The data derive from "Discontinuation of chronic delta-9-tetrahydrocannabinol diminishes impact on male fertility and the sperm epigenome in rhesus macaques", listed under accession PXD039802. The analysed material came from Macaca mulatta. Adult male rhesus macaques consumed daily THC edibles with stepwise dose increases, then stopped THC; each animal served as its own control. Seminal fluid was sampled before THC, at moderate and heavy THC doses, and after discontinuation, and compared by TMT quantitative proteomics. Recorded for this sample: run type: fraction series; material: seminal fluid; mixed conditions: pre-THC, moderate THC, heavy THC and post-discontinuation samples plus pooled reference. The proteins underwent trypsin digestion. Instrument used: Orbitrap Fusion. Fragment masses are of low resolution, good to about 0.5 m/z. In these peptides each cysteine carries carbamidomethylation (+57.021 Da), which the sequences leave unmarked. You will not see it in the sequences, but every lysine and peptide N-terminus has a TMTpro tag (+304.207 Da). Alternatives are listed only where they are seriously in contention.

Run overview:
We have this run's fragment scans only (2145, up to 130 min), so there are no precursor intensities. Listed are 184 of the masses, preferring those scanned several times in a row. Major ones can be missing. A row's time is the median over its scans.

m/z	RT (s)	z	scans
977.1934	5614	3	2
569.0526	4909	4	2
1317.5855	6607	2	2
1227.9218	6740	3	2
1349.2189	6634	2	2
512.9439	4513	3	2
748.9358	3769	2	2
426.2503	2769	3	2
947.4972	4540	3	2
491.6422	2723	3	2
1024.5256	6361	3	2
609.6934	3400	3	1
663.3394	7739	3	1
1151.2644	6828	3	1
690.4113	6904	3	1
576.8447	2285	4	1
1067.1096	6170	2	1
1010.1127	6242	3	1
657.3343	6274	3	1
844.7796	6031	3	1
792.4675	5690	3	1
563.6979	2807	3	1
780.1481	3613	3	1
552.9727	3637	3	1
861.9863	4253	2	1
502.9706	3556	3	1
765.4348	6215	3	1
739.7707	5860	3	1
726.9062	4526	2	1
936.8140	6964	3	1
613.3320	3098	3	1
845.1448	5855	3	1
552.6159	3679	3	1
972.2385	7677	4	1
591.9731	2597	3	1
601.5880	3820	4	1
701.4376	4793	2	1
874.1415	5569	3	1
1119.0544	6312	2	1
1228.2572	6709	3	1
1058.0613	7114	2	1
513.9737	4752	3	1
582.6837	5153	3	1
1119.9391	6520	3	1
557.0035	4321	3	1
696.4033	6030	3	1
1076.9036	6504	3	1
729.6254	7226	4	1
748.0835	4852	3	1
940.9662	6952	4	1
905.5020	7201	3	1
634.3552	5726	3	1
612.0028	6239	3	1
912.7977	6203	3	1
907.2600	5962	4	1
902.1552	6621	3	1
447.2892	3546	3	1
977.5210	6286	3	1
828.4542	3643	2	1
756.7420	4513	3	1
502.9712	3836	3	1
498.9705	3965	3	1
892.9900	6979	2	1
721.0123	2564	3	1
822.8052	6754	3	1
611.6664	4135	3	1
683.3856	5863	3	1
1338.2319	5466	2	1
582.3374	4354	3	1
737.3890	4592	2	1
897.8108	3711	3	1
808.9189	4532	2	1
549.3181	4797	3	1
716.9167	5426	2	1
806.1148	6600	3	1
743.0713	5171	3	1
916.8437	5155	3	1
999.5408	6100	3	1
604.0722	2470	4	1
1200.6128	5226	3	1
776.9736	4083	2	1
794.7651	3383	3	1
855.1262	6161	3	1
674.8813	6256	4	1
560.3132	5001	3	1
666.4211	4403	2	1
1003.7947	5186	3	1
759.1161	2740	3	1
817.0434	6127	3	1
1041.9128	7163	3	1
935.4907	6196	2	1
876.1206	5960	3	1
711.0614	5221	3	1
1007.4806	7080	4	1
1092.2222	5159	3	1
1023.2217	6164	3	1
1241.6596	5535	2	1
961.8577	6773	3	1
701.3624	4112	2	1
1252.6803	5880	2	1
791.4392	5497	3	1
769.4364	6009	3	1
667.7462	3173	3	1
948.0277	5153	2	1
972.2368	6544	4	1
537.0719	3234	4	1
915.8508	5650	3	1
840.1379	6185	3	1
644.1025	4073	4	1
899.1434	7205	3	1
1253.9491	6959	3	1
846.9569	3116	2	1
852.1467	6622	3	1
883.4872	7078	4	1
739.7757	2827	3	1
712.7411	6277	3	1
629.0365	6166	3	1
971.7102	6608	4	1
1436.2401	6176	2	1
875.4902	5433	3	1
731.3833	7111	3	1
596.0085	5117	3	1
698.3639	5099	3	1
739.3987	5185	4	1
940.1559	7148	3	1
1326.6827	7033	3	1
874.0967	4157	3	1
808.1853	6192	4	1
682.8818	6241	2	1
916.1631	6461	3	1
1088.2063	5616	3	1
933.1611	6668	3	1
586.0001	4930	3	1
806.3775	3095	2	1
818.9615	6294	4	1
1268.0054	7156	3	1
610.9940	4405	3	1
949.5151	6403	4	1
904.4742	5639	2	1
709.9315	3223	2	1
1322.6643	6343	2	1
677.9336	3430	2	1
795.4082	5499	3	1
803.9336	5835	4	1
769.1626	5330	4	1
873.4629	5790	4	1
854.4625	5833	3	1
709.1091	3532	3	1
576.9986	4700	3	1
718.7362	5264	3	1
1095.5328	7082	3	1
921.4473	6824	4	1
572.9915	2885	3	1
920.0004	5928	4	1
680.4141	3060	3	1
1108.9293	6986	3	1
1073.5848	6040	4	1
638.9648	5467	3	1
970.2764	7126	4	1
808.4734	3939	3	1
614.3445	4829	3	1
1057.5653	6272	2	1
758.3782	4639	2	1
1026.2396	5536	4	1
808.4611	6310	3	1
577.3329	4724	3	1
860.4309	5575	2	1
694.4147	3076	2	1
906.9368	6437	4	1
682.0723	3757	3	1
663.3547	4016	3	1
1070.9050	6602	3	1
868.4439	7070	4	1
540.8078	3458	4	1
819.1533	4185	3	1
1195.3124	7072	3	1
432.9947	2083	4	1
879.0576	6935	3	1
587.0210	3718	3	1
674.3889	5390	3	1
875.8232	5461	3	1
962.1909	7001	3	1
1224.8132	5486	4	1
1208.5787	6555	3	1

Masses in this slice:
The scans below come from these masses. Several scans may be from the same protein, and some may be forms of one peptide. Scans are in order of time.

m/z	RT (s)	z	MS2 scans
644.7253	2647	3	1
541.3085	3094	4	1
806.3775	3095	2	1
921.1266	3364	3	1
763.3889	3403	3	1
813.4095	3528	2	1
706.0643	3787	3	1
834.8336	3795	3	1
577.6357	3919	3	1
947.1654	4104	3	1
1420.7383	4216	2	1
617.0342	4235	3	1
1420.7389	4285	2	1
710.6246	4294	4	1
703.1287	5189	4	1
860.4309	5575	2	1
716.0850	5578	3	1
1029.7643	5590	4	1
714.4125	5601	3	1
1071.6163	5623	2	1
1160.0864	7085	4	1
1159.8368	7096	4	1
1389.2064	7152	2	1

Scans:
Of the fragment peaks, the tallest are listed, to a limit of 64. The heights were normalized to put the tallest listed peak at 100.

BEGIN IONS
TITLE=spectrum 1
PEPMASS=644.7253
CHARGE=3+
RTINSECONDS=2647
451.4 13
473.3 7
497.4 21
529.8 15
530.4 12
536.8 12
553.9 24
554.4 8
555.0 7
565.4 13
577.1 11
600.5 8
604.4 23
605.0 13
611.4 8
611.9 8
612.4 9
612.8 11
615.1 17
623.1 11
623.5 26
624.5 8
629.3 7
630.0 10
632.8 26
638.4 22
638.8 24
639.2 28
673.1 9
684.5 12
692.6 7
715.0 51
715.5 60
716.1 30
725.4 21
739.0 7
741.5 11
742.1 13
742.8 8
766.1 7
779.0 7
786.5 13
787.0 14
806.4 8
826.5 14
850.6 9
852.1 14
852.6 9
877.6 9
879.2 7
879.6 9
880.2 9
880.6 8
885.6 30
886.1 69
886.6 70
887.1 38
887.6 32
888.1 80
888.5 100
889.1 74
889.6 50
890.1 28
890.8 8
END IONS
Matches:
1. AKGQLTCNK, very likely
Peak annotations: {"y1+": 451.4, "b4++": 497.4, "b5++ or y7-H2O++": 553.9, "y2+": 565.4, "b6++": 604.4, "b7++": 684.5, "y3+": 725.4, "b8++": 741.5, "y8++": 779.0, "y4+": 826.5}

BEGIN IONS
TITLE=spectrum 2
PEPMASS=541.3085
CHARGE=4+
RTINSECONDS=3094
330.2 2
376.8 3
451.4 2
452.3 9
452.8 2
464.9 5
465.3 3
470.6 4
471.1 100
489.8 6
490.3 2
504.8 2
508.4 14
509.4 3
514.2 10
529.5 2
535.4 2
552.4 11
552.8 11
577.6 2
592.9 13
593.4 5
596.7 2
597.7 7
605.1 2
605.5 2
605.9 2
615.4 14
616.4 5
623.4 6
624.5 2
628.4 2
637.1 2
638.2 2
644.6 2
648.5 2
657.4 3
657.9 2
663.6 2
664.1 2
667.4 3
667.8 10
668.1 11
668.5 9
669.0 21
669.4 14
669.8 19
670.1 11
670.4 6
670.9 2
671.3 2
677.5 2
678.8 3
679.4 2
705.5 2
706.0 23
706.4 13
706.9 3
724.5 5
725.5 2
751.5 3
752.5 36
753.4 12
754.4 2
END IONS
Matches:
1. FYHPEKEDGK, near certain
Peak annotations: {"y1+": 451.4, "b1+": 452.3, "y7+++ or b6+++": 471.1, "b5++": 489.8, "y2+": 508.4, "y2+ isotope": 509.4, "b7+++": 514.2, "b8+++": 552.4, "y5++": 592.9, "b2+": 615.4, "b2+ isotope": 616.4, "y3+": 623.4, "y3+ isotope": 624.5, "y6++": 657.4, "b6++ or y7++": 706.0, "a3+": 724.5, "y4+ or b3+": 752.5}

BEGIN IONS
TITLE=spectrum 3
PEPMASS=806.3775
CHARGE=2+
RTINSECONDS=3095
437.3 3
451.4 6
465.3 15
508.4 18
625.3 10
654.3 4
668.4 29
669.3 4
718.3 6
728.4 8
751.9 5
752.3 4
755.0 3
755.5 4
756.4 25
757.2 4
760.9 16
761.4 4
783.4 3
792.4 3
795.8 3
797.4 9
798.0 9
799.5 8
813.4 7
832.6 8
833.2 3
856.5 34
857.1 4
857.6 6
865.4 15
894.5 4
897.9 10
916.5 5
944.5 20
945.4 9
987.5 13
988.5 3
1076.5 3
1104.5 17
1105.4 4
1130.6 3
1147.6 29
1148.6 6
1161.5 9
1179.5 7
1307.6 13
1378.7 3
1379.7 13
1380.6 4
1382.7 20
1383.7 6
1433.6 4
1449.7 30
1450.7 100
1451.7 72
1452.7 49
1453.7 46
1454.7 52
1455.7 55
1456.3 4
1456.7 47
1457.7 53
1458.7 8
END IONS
Matches:
1. CCMGMCGK, near certain
Peak annotations: {"a1+": 437.3, "y1+": 451.4, "b1+": 465.3, "y2+": 508.4, "b2+": 625.3, "y3+": 668.4, "y3+ isotope": 669.3, "a3+": 728.4, "b3+": 756.4, "b3+ isotope": 757.2, "p-H2O++": 797.4, "y4+": 799.5, "b4+": 813.4, "y5+": 856.5, "a5+": 916.5, "b5+": 944.5, "b5+ isotope": 945.4, "y6+": 987.5, "y6+ isotope": 988.5, "a6+": 1076.5, "b6+": 1104.5, "b6+ isotope": 1105.4, "y7-NH3+": 1130.6, "y7+": 1147.6, "y7+ isotope": 1148.6, "b7+": 1161.5}

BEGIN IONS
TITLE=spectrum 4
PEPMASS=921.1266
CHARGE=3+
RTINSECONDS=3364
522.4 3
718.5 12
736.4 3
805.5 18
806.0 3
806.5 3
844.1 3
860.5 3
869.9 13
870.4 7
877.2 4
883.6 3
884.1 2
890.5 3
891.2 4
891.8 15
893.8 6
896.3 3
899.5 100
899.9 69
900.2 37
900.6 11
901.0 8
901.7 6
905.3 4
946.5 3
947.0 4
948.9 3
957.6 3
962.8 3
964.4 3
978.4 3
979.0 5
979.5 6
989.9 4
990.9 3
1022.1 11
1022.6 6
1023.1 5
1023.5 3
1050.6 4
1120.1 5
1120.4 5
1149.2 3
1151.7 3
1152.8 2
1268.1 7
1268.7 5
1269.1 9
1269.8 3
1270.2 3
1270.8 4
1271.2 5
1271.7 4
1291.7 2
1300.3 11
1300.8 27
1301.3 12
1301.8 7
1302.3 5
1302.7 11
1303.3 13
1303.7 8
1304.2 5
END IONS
Matches:
1. CCM[Oxidation]GMCGKSCVSPVKA as its M+1 isotope, long shot
2. CCMGM[Oxidation]CGKSCVSPVKA as its M+1 isotope, long shot
The peaks do not settle the modification site.
Peak annotations, taking the likeliest candidate: {"y2+": 522.4, "y4+": 718.5, "y5+ or b8++": 805.5, "b12++": 1022.1, "b6+": 1120.4, "y8+": 1151.7, "y8+ isotope": 1152.8}

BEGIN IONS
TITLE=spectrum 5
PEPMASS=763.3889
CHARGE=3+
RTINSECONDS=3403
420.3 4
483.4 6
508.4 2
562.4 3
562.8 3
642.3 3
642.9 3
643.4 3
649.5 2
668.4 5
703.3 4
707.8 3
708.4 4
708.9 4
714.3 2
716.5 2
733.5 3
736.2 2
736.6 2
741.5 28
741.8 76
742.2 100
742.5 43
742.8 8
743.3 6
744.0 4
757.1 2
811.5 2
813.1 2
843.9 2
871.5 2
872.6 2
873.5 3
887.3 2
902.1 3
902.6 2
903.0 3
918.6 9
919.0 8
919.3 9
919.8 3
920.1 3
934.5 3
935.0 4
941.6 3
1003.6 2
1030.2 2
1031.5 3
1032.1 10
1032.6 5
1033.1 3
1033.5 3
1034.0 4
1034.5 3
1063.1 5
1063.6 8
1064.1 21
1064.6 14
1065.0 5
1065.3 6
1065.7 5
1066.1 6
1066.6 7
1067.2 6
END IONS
Matches:
1. DLKCCMGM[Oxidation]CGK, very likely
Peak annotations: {"b1+": 420.3, "y2+": 508.4, "y3+": 668.4, "b10++": 919.3}

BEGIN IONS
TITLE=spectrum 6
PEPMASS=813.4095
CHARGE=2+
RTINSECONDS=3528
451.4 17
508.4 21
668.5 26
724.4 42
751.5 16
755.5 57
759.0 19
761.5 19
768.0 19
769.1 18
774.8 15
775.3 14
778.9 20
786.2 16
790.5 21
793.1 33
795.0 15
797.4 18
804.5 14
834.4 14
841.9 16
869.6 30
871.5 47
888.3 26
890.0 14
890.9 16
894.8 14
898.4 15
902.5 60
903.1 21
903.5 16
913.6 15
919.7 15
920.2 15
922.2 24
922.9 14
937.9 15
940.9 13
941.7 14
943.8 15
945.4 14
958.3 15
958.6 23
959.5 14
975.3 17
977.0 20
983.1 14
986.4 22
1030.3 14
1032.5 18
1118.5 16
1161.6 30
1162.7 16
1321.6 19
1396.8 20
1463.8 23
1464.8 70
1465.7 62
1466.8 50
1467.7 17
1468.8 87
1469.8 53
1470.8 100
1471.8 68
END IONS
Matches:
1. CCVFSCGK, near certain
Peak annotations: {"y1+": 451.4, "y2+": 508.4, "y3+": 668.5, "b3+": 724.4, "y4+": 755.5, "p-H2O++": 804.5, "b4+": 871.5, "y5+": 902.5, "b5+": 958.6, "b5+ isotope": 959.5, "b6+": 1118.5, "y7+": 1161.6, "y7+ isotope": 1162.7}

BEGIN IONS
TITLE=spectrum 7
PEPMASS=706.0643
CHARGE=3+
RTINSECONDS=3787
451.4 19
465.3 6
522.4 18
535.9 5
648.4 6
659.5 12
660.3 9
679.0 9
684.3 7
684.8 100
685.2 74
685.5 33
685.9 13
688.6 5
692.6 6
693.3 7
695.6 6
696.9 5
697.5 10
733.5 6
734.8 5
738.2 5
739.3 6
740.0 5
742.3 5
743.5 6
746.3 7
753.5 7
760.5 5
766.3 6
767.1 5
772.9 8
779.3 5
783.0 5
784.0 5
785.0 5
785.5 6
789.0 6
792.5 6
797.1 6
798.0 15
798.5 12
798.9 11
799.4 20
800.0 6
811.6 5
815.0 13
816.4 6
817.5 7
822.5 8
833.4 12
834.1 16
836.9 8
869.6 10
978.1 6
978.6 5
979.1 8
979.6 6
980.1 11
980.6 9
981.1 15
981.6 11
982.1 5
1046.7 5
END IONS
Matches:
1. GQGTLSVVTM[Oxidation]YHAK, very likely
Peak annotations: {"y1+": 451.4, "y2+": 522.4, "b4+": 648.4, "y3+": 659.5, "y11++": 785.5, "b12++": 798.0, "y4+": 822.5, "b13++": 833.4, "b8+": 1046.7}

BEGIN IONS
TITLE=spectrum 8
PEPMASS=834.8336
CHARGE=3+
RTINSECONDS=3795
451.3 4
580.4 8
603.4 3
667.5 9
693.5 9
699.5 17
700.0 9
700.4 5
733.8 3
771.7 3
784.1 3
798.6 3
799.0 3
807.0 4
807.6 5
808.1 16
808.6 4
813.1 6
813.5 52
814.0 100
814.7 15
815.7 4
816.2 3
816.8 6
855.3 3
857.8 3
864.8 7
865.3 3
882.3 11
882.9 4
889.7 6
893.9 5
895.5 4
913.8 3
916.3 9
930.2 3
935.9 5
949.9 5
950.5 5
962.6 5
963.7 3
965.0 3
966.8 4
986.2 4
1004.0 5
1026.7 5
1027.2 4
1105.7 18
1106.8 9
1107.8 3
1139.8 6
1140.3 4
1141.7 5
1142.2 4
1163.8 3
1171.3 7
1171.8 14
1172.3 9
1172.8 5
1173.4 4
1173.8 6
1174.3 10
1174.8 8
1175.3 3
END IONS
Matches:
1. QVANM[Oxidation]TKPTTIIEK, near certain
Peak annotations: {"y1+": 451.3, "y2+": 580.4, "b3+": 603.4, "y3+": 693.5, "b7++ or b4-H2O+": 699.5, "b9++": 798.6, "y12++": 986.2, "y7+": 1105.7, "y7+ isotope": 1106.8}

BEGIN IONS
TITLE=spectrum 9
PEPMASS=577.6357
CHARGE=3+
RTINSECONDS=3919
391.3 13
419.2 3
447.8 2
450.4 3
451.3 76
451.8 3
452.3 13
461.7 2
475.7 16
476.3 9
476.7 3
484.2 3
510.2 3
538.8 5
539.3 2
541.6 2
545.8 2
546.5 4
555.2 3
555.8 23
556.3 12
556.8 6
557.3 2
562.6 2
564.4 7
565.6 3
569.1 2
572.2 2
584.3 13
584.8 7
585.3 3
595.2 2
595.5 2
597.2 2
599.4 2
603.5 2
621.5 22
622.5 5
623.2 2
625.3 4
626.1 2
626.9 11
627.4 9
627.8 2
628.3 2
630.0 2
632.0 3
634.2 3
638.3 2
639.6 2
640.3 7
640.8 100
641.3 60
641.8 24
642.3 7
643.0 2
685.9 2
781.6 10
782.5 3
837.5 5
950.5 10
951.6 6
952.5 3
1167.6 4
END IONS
Matches:
1. CCPDICGIK, near certain
Peak annotations: {"y4++": 391.3, "y1+": 451.3, "b5++": 475.7, "y2-H2O+": 546.5, "b6++": 555.8, "y2+": 564.4, "b7++": 584.3, "y3-H2O+": 603.5, "y3+": 621.5, "y3+ isotope": 622.5, "b2+": 625.3, "b2+ isotope": 626.1, "b8++": 640.8, "y4+": 781.6, "y4+ isotope": 782.5, "b4+": 837.5, "b5+": 950.5, "b5+ isotope": 951.6, "b7+": 1167.6}

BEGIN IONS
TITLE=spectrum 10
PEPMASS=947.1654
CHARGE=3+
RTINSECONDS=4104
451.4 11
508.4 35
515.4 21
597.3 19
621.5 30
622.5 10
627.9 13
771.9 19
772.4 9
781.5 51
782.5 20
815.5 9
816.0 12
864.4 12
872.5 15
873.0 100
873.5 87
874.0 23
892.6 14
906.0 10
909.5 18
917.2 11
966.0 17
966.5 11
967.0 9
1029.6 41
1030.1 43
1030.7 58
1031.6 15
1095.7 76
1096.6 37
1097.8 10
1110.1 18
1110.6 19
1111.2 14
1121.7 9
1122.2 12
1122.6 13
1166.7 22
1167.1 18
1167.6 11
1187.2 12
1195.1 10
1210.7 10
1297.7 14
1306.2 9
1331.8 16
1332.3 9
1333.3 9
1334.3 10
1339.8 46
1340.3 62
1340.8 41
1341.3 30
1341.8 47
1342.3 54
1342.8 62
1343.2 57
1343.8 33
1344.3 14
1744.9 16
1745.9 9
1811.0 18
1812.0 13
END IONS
Matches:
1. YEKPQCQSDWQCLGK, near certain
Peak annotations: {"y1+": 451.4, "y2+": 508.4, "b3++": 515.4, "b2+": 597.3, "y3+": 621.5, "y3+ isotope": 622.5, "b5++": 627.9, "b7++": 771.9, "y4+": 781.5, "y4+ isotope": 782.5, "b8++": 815.5, "b9++": 873.0, "y5-NH3+": 892.6, "y12++": 906.0, "y5+": 909.5, "b10++": 966.0, "b3+": 1029.6, "b11++": 1030.1, "y6+": 1095.7, "y6+ isotope": 1096.6, "b12++": 1110.1, "y13++": 1122.2, "b13++": 1166.7, "b14++": 1195.1, "y7+": 1210.7, "y8+": 1297.7, "b9+": 1744.9, "b9+ isotope": 1745.9, "y12+": 1811.0, "y12+ isotope": 1812.0}

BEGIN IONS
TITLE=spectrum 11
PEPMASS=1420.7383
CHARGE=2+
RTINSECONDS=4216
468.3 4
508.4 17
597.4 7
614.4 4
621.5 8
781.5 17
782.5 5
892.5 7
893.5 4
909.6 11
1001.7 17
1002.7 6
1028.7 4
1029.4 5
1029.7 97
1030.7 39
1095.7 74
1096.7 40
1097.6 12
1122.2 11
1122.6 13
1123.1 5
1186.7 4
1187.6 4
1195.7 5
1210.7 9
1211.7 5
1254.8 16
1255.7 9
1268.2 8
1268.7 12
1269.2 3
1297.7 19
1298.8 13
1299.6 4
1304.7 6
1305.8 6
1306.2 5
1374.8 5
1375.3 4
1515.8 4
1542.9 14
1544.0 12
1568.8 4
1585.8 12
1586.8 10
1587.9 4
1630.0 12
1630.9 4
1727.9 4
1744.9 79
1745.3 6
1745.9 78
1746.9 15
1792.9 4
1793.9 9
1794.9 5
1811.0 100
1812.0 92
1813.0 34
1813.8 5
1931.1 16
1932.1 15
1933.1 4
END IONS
Matches:
1. YEKPQCQSDWQCLGK as its M+1 isotope, likely
2. YEKPQ[Deamidated]CQSDWQCLGK, long shot
3. YEKPQCQ[Deamidated]SDWQCLGK, long shot
Peak annotations, taking the likeliest candidate: {"b1+": 468.3, "y2+": 508.4, "b2+": 597.4, "y3+": 621.5, "y4+": 781.5, "y4+ isotope": 782.5, "y5-NH3+": 892.5, "y5-NH3+ isotope": 893.5, "y5+": 909.6, "a3+": 1001.7, "b3+": 1029.7, "b3+ isotope": 1030.7, "y6+": 1095.7, "y6+ isotope": 1096.7, "y13++": 1122.2, "y7+": 1210.7, "y7+ isotope": 1211.7, "b5+": 1254.8, "b5+ isotope": 1255.7, "y8+": 1297.7, "y8+ isotope": 1298.8, "b7+": 1542.9, "b7+ isotope": 1544.0, "y10-NH3+": 1568.8, "y10+": 1585.8, "y10+ isotope": 1586.8, "b8+": 1630.0, "b8+ isotope": 1630.9, "b9-NH3+": 1727.9, "b9+": 1744.9, "y12-H2O+": 1792.9, "y12-NH3+": 1793.9, "y12-NH3+ isotope": 1794.9, "y12+": 1811.0, "y12+ isotope": 1812.0, "b10+": 1931.1, "b10+ isotope": 1932.1}

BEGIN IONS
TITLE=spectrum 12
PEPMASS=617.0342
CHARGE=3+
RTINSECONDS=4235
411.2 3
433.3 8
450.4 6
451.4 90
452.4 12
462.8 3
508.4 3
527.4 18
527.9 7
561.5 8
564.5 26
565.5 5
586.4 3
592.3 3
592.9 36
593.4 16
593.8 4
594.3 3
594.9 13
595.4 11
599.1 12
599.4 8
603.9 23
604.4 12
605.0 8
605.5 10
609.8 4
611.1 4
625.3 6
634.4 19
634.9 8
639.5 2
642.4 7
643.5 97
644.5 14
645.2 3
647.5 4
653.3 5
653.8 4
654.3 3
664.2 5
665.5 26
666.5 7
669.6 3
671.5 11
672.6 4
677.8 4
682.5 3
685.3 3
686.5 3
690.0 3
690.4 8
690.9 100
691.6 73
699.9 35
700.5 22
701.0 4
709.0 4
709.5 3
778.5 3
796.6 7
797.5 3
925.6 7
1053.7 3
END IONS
Matches:
1. QPLPGQQMTLK, near certain
Peak annotations: {"b1+": 433.3, "y1+": 451.4, "y1+ isotope": 452.4, "y5++": 462.8, "y2+": 564.5, "y2+ isotope": 565.5, "b8++": 592.9, "y8-H2O++": 594.9, "y8++": 603.9, "b9-H2O++": 634.4, "b3+ or b9++": 643.5, "y3-H2O+": 647.5, "y3+": 665.5, "y3+ isotope": 666.5, "b10-H2O++": 690.9, "b10++": 699.9, "y10++": 709.0, "y4-H2O+": 778.5, "y4+": 796.6, "b6+": 925.6, "b7+": 1053.7}

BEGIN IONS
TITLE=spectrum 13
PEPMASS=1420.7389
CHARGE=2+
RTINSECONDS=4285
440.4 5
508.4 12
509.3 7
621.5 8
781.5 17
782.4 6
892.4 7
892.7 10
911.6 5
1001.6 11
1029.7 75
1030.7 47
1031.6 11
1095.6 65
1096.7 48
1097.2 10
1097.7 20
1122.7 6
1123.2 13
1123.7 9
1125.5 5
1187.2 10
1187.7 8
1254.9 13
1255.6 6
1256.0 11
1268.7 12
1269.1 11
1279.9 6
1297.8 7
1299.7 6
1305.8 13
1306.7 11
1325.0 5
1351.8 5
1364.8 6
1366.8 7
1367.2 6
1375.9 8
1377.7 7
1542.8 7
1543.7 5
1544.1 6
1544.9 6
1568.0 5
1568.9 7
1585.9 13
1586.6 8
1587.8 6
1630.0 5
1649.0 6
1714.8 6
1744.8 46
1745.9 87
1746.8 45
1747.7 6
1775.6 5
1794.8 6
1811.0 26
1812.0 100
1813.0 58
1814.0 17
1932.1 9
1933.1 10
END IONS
Relative to scan 10, this peptide measures about 0.99 Da heavier. Recurring here: that scan's b3+, y2+, y3+, y4+, y6+, y8+ and y13++.
Matches:
1. YEKPQ[Deamidated]CQSDWQCLGK, toss-up
2. YEKPQCQ[Deamidated]SDWQCLGK, long shot
3. YEKPQCQSDWQCLGK as its M+1 isotope, long shot
Peak annotations, taking the likeliest candidate: {"a1+": 440.4, "y2+": 508.4, "y3+": 621.5, "y4+": 781.5, "y4+ isotope": 782.4, "a3+": 1001.6, "b3+": 1029.7, "b3+ isotope": 1030.7, "y6+": 1095.6, "y6+ isotope": 1096.7, "y13++": 1122.7, "y14++": 1187.2, "y8+": 1297.8, "y10-NH3+": 1568.9, "y10+": 1585.9, "y11+": 1714.8, "b9+": 1745.9, "b9+ isotope": 1746.8, "y12-NH3+": 1794.8, "y12+": 1812.0, "y12+ isotope": 1813.0, "b10+": 1932.1, "b10+ isotope": 1933.1}

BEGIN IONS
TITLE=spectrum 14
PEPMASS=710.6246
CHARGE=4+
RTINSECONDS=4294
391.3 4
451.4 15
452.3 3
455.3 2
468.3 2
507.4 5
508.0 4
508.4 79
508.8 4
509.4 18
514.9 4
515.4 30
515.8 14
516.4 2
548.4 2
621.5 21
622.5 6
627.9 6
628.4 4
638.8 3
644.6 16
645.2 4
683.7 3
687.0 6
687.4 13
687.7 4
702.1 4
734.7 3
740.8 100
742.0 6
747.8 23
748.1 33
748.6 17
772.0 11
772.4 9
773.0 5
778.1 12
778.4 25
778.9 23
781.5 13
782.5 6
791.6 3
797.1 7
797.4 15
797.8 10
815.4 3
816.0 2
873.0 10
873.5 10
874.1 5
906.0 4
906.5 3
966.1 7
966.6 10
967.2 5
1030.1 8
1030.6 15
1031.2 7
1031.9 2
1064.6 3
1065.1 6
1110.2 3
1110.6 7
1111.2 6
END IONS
The same neutral mass as scan 10, at another charge, but 3 min later. Shared peaks include scan 10's b10++, b11++, b12++, y1+, y2+, y3+, y4+ and y12++.
Matches:
1. YEKPQCQSDWQCLGK, near certain
Peak annotations: {"y4++": 391.3, "y1+": 451.4, "y1+ isotope": 452.3, "b1+": 468.3, "y2+": 508.4, "b3++": 515.4, "y6++": 548.4, "y3+": 621.5, "y3+ isotope": 622.5, "b5++": 627.9, "y13+++": 748.1, "b7++": 772.0, "y4+": 781.5, "y4+ isotope": 782.5, "b8++": 815.4, "b9++": 873.0, "y12++": 906.0, "b10++": 966.1, "b11++": 1030.1, "b12++": 1110.2}

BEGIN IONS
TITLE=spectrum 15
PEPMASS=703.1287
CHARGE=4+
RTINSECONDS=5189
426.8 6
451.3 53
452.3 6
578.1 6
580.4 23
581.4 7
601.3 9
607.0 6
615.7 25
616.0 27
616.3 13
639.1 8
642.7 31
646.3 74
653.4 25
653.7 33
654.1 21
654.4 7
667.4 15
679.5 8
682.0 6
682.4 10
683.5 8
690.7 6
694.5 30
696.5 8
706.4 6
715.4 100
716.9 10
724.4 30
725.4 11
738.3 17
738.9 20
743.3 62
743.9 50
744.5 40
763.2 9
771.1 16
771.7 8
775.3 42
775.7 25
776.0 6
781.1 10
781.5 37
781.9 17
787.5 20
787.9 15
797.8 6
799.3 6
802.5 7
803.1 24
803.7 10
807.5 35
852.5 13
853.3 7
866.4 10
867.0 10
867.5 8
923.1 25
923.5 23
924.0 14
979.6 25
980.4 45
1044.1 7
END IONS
Matches:
1. LQSGTHCLWTDQLLQGSEK, near certain
Peak annotations: {"y5++": 426.8, "y1+": 451.3, "y1+ isotope": 452.3, "y2+": 580.4, "y2+ isotope": 581.4, "b8++": 601.3, "b3-NH3+": 616.3, "y3+": 667.4, "b9++": 694.5, "y4-H2O+": 706.4, "y4+": 724.4, "y4+ isotope": 725.4, "b11++": 802.5, "y5+": 852.5, "b12++": 866.4, "b13++": 923.1, "b14++": 979.6}

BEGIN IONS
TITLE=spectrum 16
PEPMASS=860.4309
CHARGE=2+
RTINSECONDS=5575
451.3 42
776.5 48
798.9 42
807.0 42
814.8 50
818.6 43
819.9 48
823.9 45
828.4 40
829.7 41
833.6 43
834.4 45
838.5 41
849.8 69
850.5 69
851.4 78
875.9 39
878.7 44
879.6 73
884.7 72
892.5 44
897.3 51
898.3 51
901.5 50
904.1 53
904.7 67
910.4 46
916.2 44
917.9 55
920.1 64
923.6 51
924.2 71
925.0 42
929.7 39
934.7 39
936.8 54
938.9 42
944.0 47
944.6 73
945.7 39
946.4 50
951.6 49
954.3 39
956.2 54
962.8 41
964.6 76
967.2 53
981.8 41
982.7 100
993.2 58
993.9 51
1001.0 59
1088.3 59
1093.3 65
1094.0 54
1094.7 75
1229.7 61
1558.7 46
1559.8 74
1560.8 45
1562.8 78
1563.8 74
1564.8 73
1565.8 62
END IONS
Matches:
1. GETALFMCSPFR, very likely
Peak annotations: {"b5+": 776.5, "p-H2O++": 851.4, "b6+": 923.6, "y7+": 944.6, "y7+ isotope": 945.7, "y10+": 1229.7}

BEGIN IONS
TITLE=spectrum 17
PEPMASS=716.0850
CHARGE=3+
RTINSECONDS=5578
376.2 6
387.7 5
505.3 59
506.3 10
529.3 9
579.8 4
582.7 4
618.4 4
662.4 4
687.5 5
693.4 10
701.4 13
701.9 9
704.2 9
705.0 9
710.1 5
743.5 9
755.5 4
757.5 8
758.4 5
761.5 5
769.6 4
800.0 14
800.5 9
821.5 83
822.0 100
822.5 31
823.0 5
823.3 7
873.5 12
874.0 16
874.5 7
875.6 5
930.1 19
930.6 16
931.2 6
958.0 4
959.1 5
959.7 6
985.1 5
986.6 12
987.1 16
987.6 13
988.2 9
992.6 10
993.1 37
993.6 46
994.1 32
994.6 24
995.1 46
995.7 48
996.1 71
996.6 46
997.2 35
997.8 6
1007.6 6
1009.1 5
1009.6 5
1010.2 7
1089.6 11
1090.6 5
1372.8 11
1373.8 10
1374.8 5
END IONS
Matches:
1. AELRPGETLNVNFLLR, near certain
Peak annotations: {"b1+": 376.2, "b4++": 387.7, "b2+": 505.3, "b2+ isotope": 506.3, "b7++": 529.3, "b8++": 579.8, "b3+": 618.4, "y5+": 662.4, "b10++": 693.4, "b4-NH3+": 757.5, "b4-NH3+ isotope": 758.4, "y6+": 761.5, "b12++": 800.0, "y14++": 821.5, "b13++": 873.5, "b14++": 930.1, "b15++": 986.6, "y9+": 1089.6, "y9+ isotope": 1090.6, "y12+": 1372.8, "y12+ isotope": 1373.8}

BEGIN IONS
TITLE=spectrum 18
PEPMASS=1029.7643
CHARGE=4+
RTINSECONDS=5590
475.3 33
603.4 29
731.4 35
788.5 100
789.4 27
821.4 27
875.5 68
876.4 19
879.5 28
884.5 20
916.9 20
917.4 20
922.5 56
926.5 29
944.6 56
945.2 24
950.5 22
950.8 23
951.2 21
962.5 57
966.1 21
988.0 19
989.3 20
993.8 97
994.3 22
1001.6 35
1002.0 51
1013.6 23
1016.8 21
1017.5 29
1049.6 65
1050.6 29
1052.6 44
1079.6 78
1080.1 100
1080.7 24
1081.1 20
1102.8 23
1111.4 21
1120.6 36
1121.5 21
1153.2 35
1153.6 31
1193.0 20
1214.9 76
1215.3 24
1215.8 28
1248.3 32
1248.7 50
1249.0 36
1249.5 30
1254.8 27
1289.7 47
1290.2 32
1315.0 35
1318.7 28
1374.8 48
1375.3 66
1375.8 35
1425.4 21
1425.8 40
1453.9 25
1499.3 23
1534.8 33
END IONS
Matches:
1. ADIGCTPGSGKDYAGVFSDAGLTFASSSGQQTAQR, near certain
Peak annotations: {"y4+": 475.3, "y5+": 603.4, "y6+": 731.4, "y7+": 788.5, "y7+ isotope": 789.4, "b5+": 821.4, "y8+": 875.5, "y8+ isotope": 876.4, "b12++": 884.5, "b6+": 922.5, "y9+": 962.5, "b13++": 966.1, "b14++ or b7-H2O+": 1001.6, "y10+": 1049.6, "y10+ isotope": 1050.6, "b16++": 1079.6, "y11+": 1120.6, "y11+ isotope": 1121.5, "b17++": 1153.2, "b20++": 1289.7, "b22++": 1374.8, "b23++": 1425.4}

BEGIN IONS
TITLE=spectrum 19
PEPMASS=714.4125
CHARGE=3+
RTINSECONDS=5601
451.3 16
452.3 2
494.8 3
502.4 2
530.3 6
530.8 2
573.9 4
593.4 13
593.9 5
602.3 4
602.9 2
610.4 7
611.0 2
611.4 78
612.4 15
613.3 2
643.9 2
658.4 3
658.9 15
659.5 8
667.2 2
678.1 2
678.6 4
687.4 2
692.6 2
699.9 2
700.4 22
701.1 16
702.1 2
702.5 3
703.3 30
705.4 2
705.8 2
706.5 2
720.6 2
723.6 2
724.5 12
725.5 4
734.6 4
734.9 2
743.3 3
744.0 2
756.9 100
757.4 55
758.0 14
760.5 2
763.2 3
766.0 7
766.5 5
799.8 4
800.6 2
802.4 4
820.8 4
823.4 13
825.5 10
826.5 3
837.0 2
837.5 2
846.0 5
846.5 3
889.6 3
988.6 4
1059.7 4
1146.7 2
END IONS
Matches:
1. LDQVEVASGLTLCK, near certain
Peak annotations: {"y1+": 451.3, "y1+ isotope": 452.3, "b7++": 530.3, "b8++": 573.9, "y2-H2O+ or b9-H2O++": 593.4, "b9++": 602.3, "y2+": 611.4, "y2+ isotope": 612.4, "b10++": 658.9, "b11-H2O++": 700.4, "y3+": 724.5, "y3+ isotope": 725.5, "b12-H2O++": 756.9, "b4+": 760.5, "b12++": 766.0, "y4+": 825.5, "y4+ isotope": 826.5, "b13++": 846.0, "b5+": 889.6, "b6+": 988.6, "b7+": 1059.7, "b8+": 1146.7}

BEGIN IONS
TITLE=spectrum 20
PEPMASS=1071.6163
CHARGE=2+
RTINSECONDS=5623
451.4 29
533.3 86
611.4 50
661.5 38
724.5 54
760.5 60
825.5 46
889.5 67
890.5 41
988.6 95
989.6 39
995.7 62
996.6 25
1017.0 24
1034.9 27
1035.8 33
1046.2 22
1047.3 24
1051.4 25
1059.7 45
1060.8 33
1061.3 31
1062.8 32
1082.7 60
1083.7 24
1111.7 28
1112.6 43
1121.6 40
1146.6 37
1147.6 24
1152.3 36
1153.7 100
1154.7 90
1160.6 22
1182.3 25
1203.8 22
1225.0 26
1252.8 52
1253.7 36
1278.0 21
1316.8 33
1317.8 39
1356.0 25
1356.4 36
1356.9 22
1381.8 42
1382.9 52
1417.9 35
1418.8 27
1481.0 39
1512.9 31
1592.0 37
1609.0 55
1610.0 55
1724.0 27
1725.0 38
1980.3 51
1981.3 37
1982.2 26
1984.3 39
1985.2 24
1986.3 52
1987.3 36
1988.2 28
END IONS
Matches:
1. LDQVEVASGLTLCK as its M+1 isotope, near certain
Peak annotations: {"y1+": 451.4, "b2+": 533.3, "y2+": 611.4, "b3+": 661.5, "y3+": 724.5, "b4+": 760.5, "y4+": 825.5, "b5+": 889.5, "b5+ isotope": 890.5, "b6+": 988.6, "b6+ isotope": 989.6, "y6+": 995.7, "y6+ isotope": 996.6, "b7+": 1059.7, "b7+ isotope": 1060.8, "y7+": 1082.7, "y7+ isotope": 1083.7, "b8+": 1146.6, "b8+ isotope": 1147.6, "y8+": 1153.7, "y8+ isotope": 1154.7, "b9+": 1203.8, "y9+": 1252.8, "y9+ isotope": 1253.7, "b10+": 1316.8, "y10+": 1381.8, "b11+": 1417.9, "b11+ isotope": 1418.8, "y11+": 1481.0, "b12-H2O+": 1512.9, "y12+": 1609.0, "y12+ isotope": 1610.0, "y13+": 1724.0}

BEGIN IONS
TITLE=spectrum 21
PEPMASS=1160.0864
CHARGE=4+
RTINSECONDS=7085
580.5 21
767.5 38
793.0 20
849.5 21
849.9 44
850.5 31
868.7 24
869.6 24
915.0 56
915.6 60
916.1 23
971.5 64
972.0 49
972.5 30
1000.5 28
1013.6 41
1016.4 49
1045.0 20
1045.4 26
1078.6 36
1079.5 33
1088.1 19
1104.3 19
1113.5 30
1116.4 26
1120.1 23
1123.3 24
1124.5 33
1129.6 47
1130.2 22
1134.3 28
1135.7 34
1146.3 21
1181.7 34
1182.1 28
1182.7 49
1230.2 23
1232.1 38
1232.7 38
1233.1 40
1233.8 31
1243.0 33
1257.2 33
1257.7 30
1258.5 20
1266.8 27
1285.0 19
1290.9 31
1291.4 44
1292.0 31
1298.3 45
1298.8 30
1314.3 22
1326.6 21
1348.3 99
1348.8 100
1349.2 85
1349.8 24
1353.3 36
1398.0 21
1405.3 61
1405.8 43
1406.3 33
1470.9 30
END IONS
Matches:
1. HLIVTPSGCGEQ[Deamidated]NMITMTPTVIAVHYLDETEQWEK, toss-up
2. HLIVTPSGCGEQN[Deamidated]MITMTPTVIAVHYLDETEQWEK, long shot
The peaks do not settle the modification site.
Peak annotations, taking the likeliest candidate: {"y2+": 580.5, "b4+": 767.5, "b12++": 793.0, "b13++": 849.9, "b5+": 868.7, "b14++": 915.6, "b15++": 972.0, "b17++": 1088.1, "y6+": 1124.5, "y17++": 1181.7, "y18++": 1232.1, "b32+++ or y31+++": 1291.4, "a10+": 1298.8, "b10+": 1326.6, "y20++": 1348.3}

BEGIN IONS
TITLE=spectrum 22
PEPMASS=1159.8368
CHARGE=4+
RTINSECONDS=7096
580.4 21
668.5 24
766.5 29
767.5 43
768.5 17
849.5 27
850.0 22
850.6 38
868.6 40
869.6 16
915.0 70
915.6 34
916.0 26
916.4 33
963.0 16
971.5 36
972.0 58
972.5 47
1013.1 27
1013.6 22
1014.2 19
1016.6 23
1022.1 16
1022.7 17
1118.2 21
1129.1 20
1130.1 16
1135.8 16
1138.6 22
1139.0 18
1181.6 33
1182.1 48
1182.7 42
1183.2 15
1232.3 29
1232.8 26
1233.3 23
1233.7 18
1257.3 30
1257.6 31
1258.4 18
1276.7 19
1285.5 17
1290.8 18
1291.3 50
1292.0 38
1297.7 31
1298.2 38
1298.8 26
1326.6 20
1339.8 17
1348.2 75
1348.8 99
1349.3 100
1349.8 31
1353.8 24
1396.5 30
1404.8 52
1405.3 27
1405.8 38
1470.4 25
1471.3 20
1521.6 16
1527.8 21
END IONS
Matches:
1. HLIVTPSGCGEQNMITMTPTVIAVHYLDETEQWEK, very likely
Peak annotations: {"y2+": 580.4, "b3+": 668.5, "y3+": 766.5, "b4+": 767.5, "b4+ isotope": 768.5, "b13++": 849.5, "b5-H2O+": 850.6, "b5+": 868.6, "b5+ isotope": 869.6, "b14++": 915.0, "b15++": 971.5, "b16++": 1022.1, "y17++": 1182.1, "y18++": 1232.3, "y30+++": 1257.3, "y31+++": 1290.8, "b32+++": 1291.3, "y19++": 1297.7, "b10+": 1326.6, "y20++": 1348.2, "y21++": 1404.8, "y22++": 1470.4}

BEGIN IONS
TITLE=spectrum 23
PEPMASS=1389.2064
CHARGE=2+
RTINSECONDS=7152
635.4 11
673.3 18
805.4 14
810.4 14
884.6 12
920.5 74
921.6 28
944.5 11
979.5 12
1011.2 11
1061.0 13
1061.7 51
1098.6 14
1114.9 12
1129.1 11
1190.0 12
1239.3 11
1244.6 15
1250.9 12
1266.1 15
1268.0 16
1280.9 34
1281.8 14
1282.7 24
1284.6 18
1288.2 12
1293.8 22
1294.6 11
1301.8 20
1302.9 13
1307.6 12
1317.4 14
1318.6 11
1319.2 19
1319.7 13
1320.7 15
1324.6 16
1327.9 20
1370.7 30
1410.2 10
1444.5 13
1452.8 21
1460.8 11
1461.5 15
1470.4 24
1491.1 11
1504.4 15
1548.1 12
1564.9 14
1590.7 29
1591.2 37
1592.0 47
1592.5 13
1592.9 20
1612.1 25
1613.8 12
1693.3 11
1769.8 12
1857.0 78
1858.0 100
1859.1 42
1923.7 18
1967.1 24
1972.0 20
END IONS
Matches:
1. GICVADPFEVTVMQDFFIDLR as its M+1 isotope, likely
Peak annotations: {"b3+": 635.4, "b5+": 805.4, "y6+": 810.4, "b6+": 920.5, "b6+ isotope": 921.6, "b9+": 1293.8, "b9+ isotope": 1294.6, "a12+": 1564.9, "y15+": 1857.0, "y15+ isotope": 1858.0, "b15+": 1967.1, "y16+": 1972.0}

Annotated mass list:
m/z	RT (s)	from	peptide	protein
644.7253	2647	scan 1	AKGQLTCNK	Complement C3 (H9EXI6)
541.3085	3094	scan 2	FYHPEKEDGK	Complement C3 (H9EXI6)
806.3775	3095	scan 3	CCMGMCGK	SLPI
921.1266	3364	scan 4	CCM[Oxidation]GMCGKSCVSPVKA as its M+1 isotope (only a guess)	SLPI, if the peptide is right
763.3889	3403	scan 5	DLKCCMGM[Oxidation]CGK	SLPI
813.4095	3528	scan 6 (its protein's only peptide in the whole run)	CCVFSCGK	EPPIN (rests on one peptide)
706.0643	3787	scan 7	GQGTLSVVTM[Oxidation]YHAK	Complement C3 (H9EXI6)
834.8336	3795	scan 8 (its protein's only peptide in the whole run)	QVANM[Oxidation]TKPTTIIEK	FABP3 (rests on one peptide)
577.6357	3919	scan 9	CCPDICGIK	SLPI
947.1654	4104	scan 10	YEKPQCQSDWQCLGK	SLPI
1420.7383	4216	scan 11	YEKPQCQSDWQCLGK as its M+1 isotope (modification uncertain)	SLPI
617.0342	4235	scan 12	QPLPGQQMTLK	Complement C3 (H9EXI6)
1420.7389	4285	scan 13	YEKPQ[Deamidated]CQSDWQCLGK (modification uncertain)	SLPI
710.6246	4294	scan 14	YEKPQCQSDWQCLGK	SLPI
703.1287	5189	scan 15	LQSGTHCLWTDQLLQGSEK	TIMP1
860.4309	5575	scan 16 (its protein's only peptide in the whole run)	GETALFMCSPFR	DEFB132 (rests on one peptide)
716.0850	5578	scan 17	AELRPGETLNVNFLLR	Complement C3 (H9EXI6)
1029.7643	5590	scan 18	ADIGCTPGSGKDYAGVFSDAGLTFASSSGQQTAQR	Complement C3 (H9EXI6)
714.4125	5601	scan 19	LDQVEVASGLTLCK	IFITM10
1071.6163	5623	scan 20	LDQVEVASGLTLCK as its M+1 isotope	IFITM10
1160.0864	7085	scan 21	HLIVTPSGCGEQ[Deamidated]NMITMTPTVIAVHYLDETEQWEK (only a guess)	Complement C3 (H9EXI6), if the peptide is right
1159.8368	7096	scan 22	HLIVTPSGCGEQNMITMTPTVIAVHYLDETEQWEK	Complement C3 (H9EXI6)
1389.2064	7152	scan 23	GICVADPFEVTVMQDFFIDLR as its M+1 isotope (uncertain)	Complement C3 (H9EXI6), if the peptide is right

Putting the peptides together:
- Scans 1, 2, 7, 12, 17, 18 and 22: 7 peptides of Complement C3 (C3, H9EXI6). These scans cover residues 463-478, 574-584, 623-657, 1002-1036, 1338-1360 and 1492-1501 of its 1663 residues. Scans 21 and 23 may belong here too.
- Scans 3, 5, 9, 10, 11, 13 and 14: 4 peptides of WAP four-disulfide core domain protein 5 (SLPI, A0A5F7ZQ54). These scans cover residues 46-60, 63-71 and 114-124 of its 132 residues. Scan 4 may belong here too.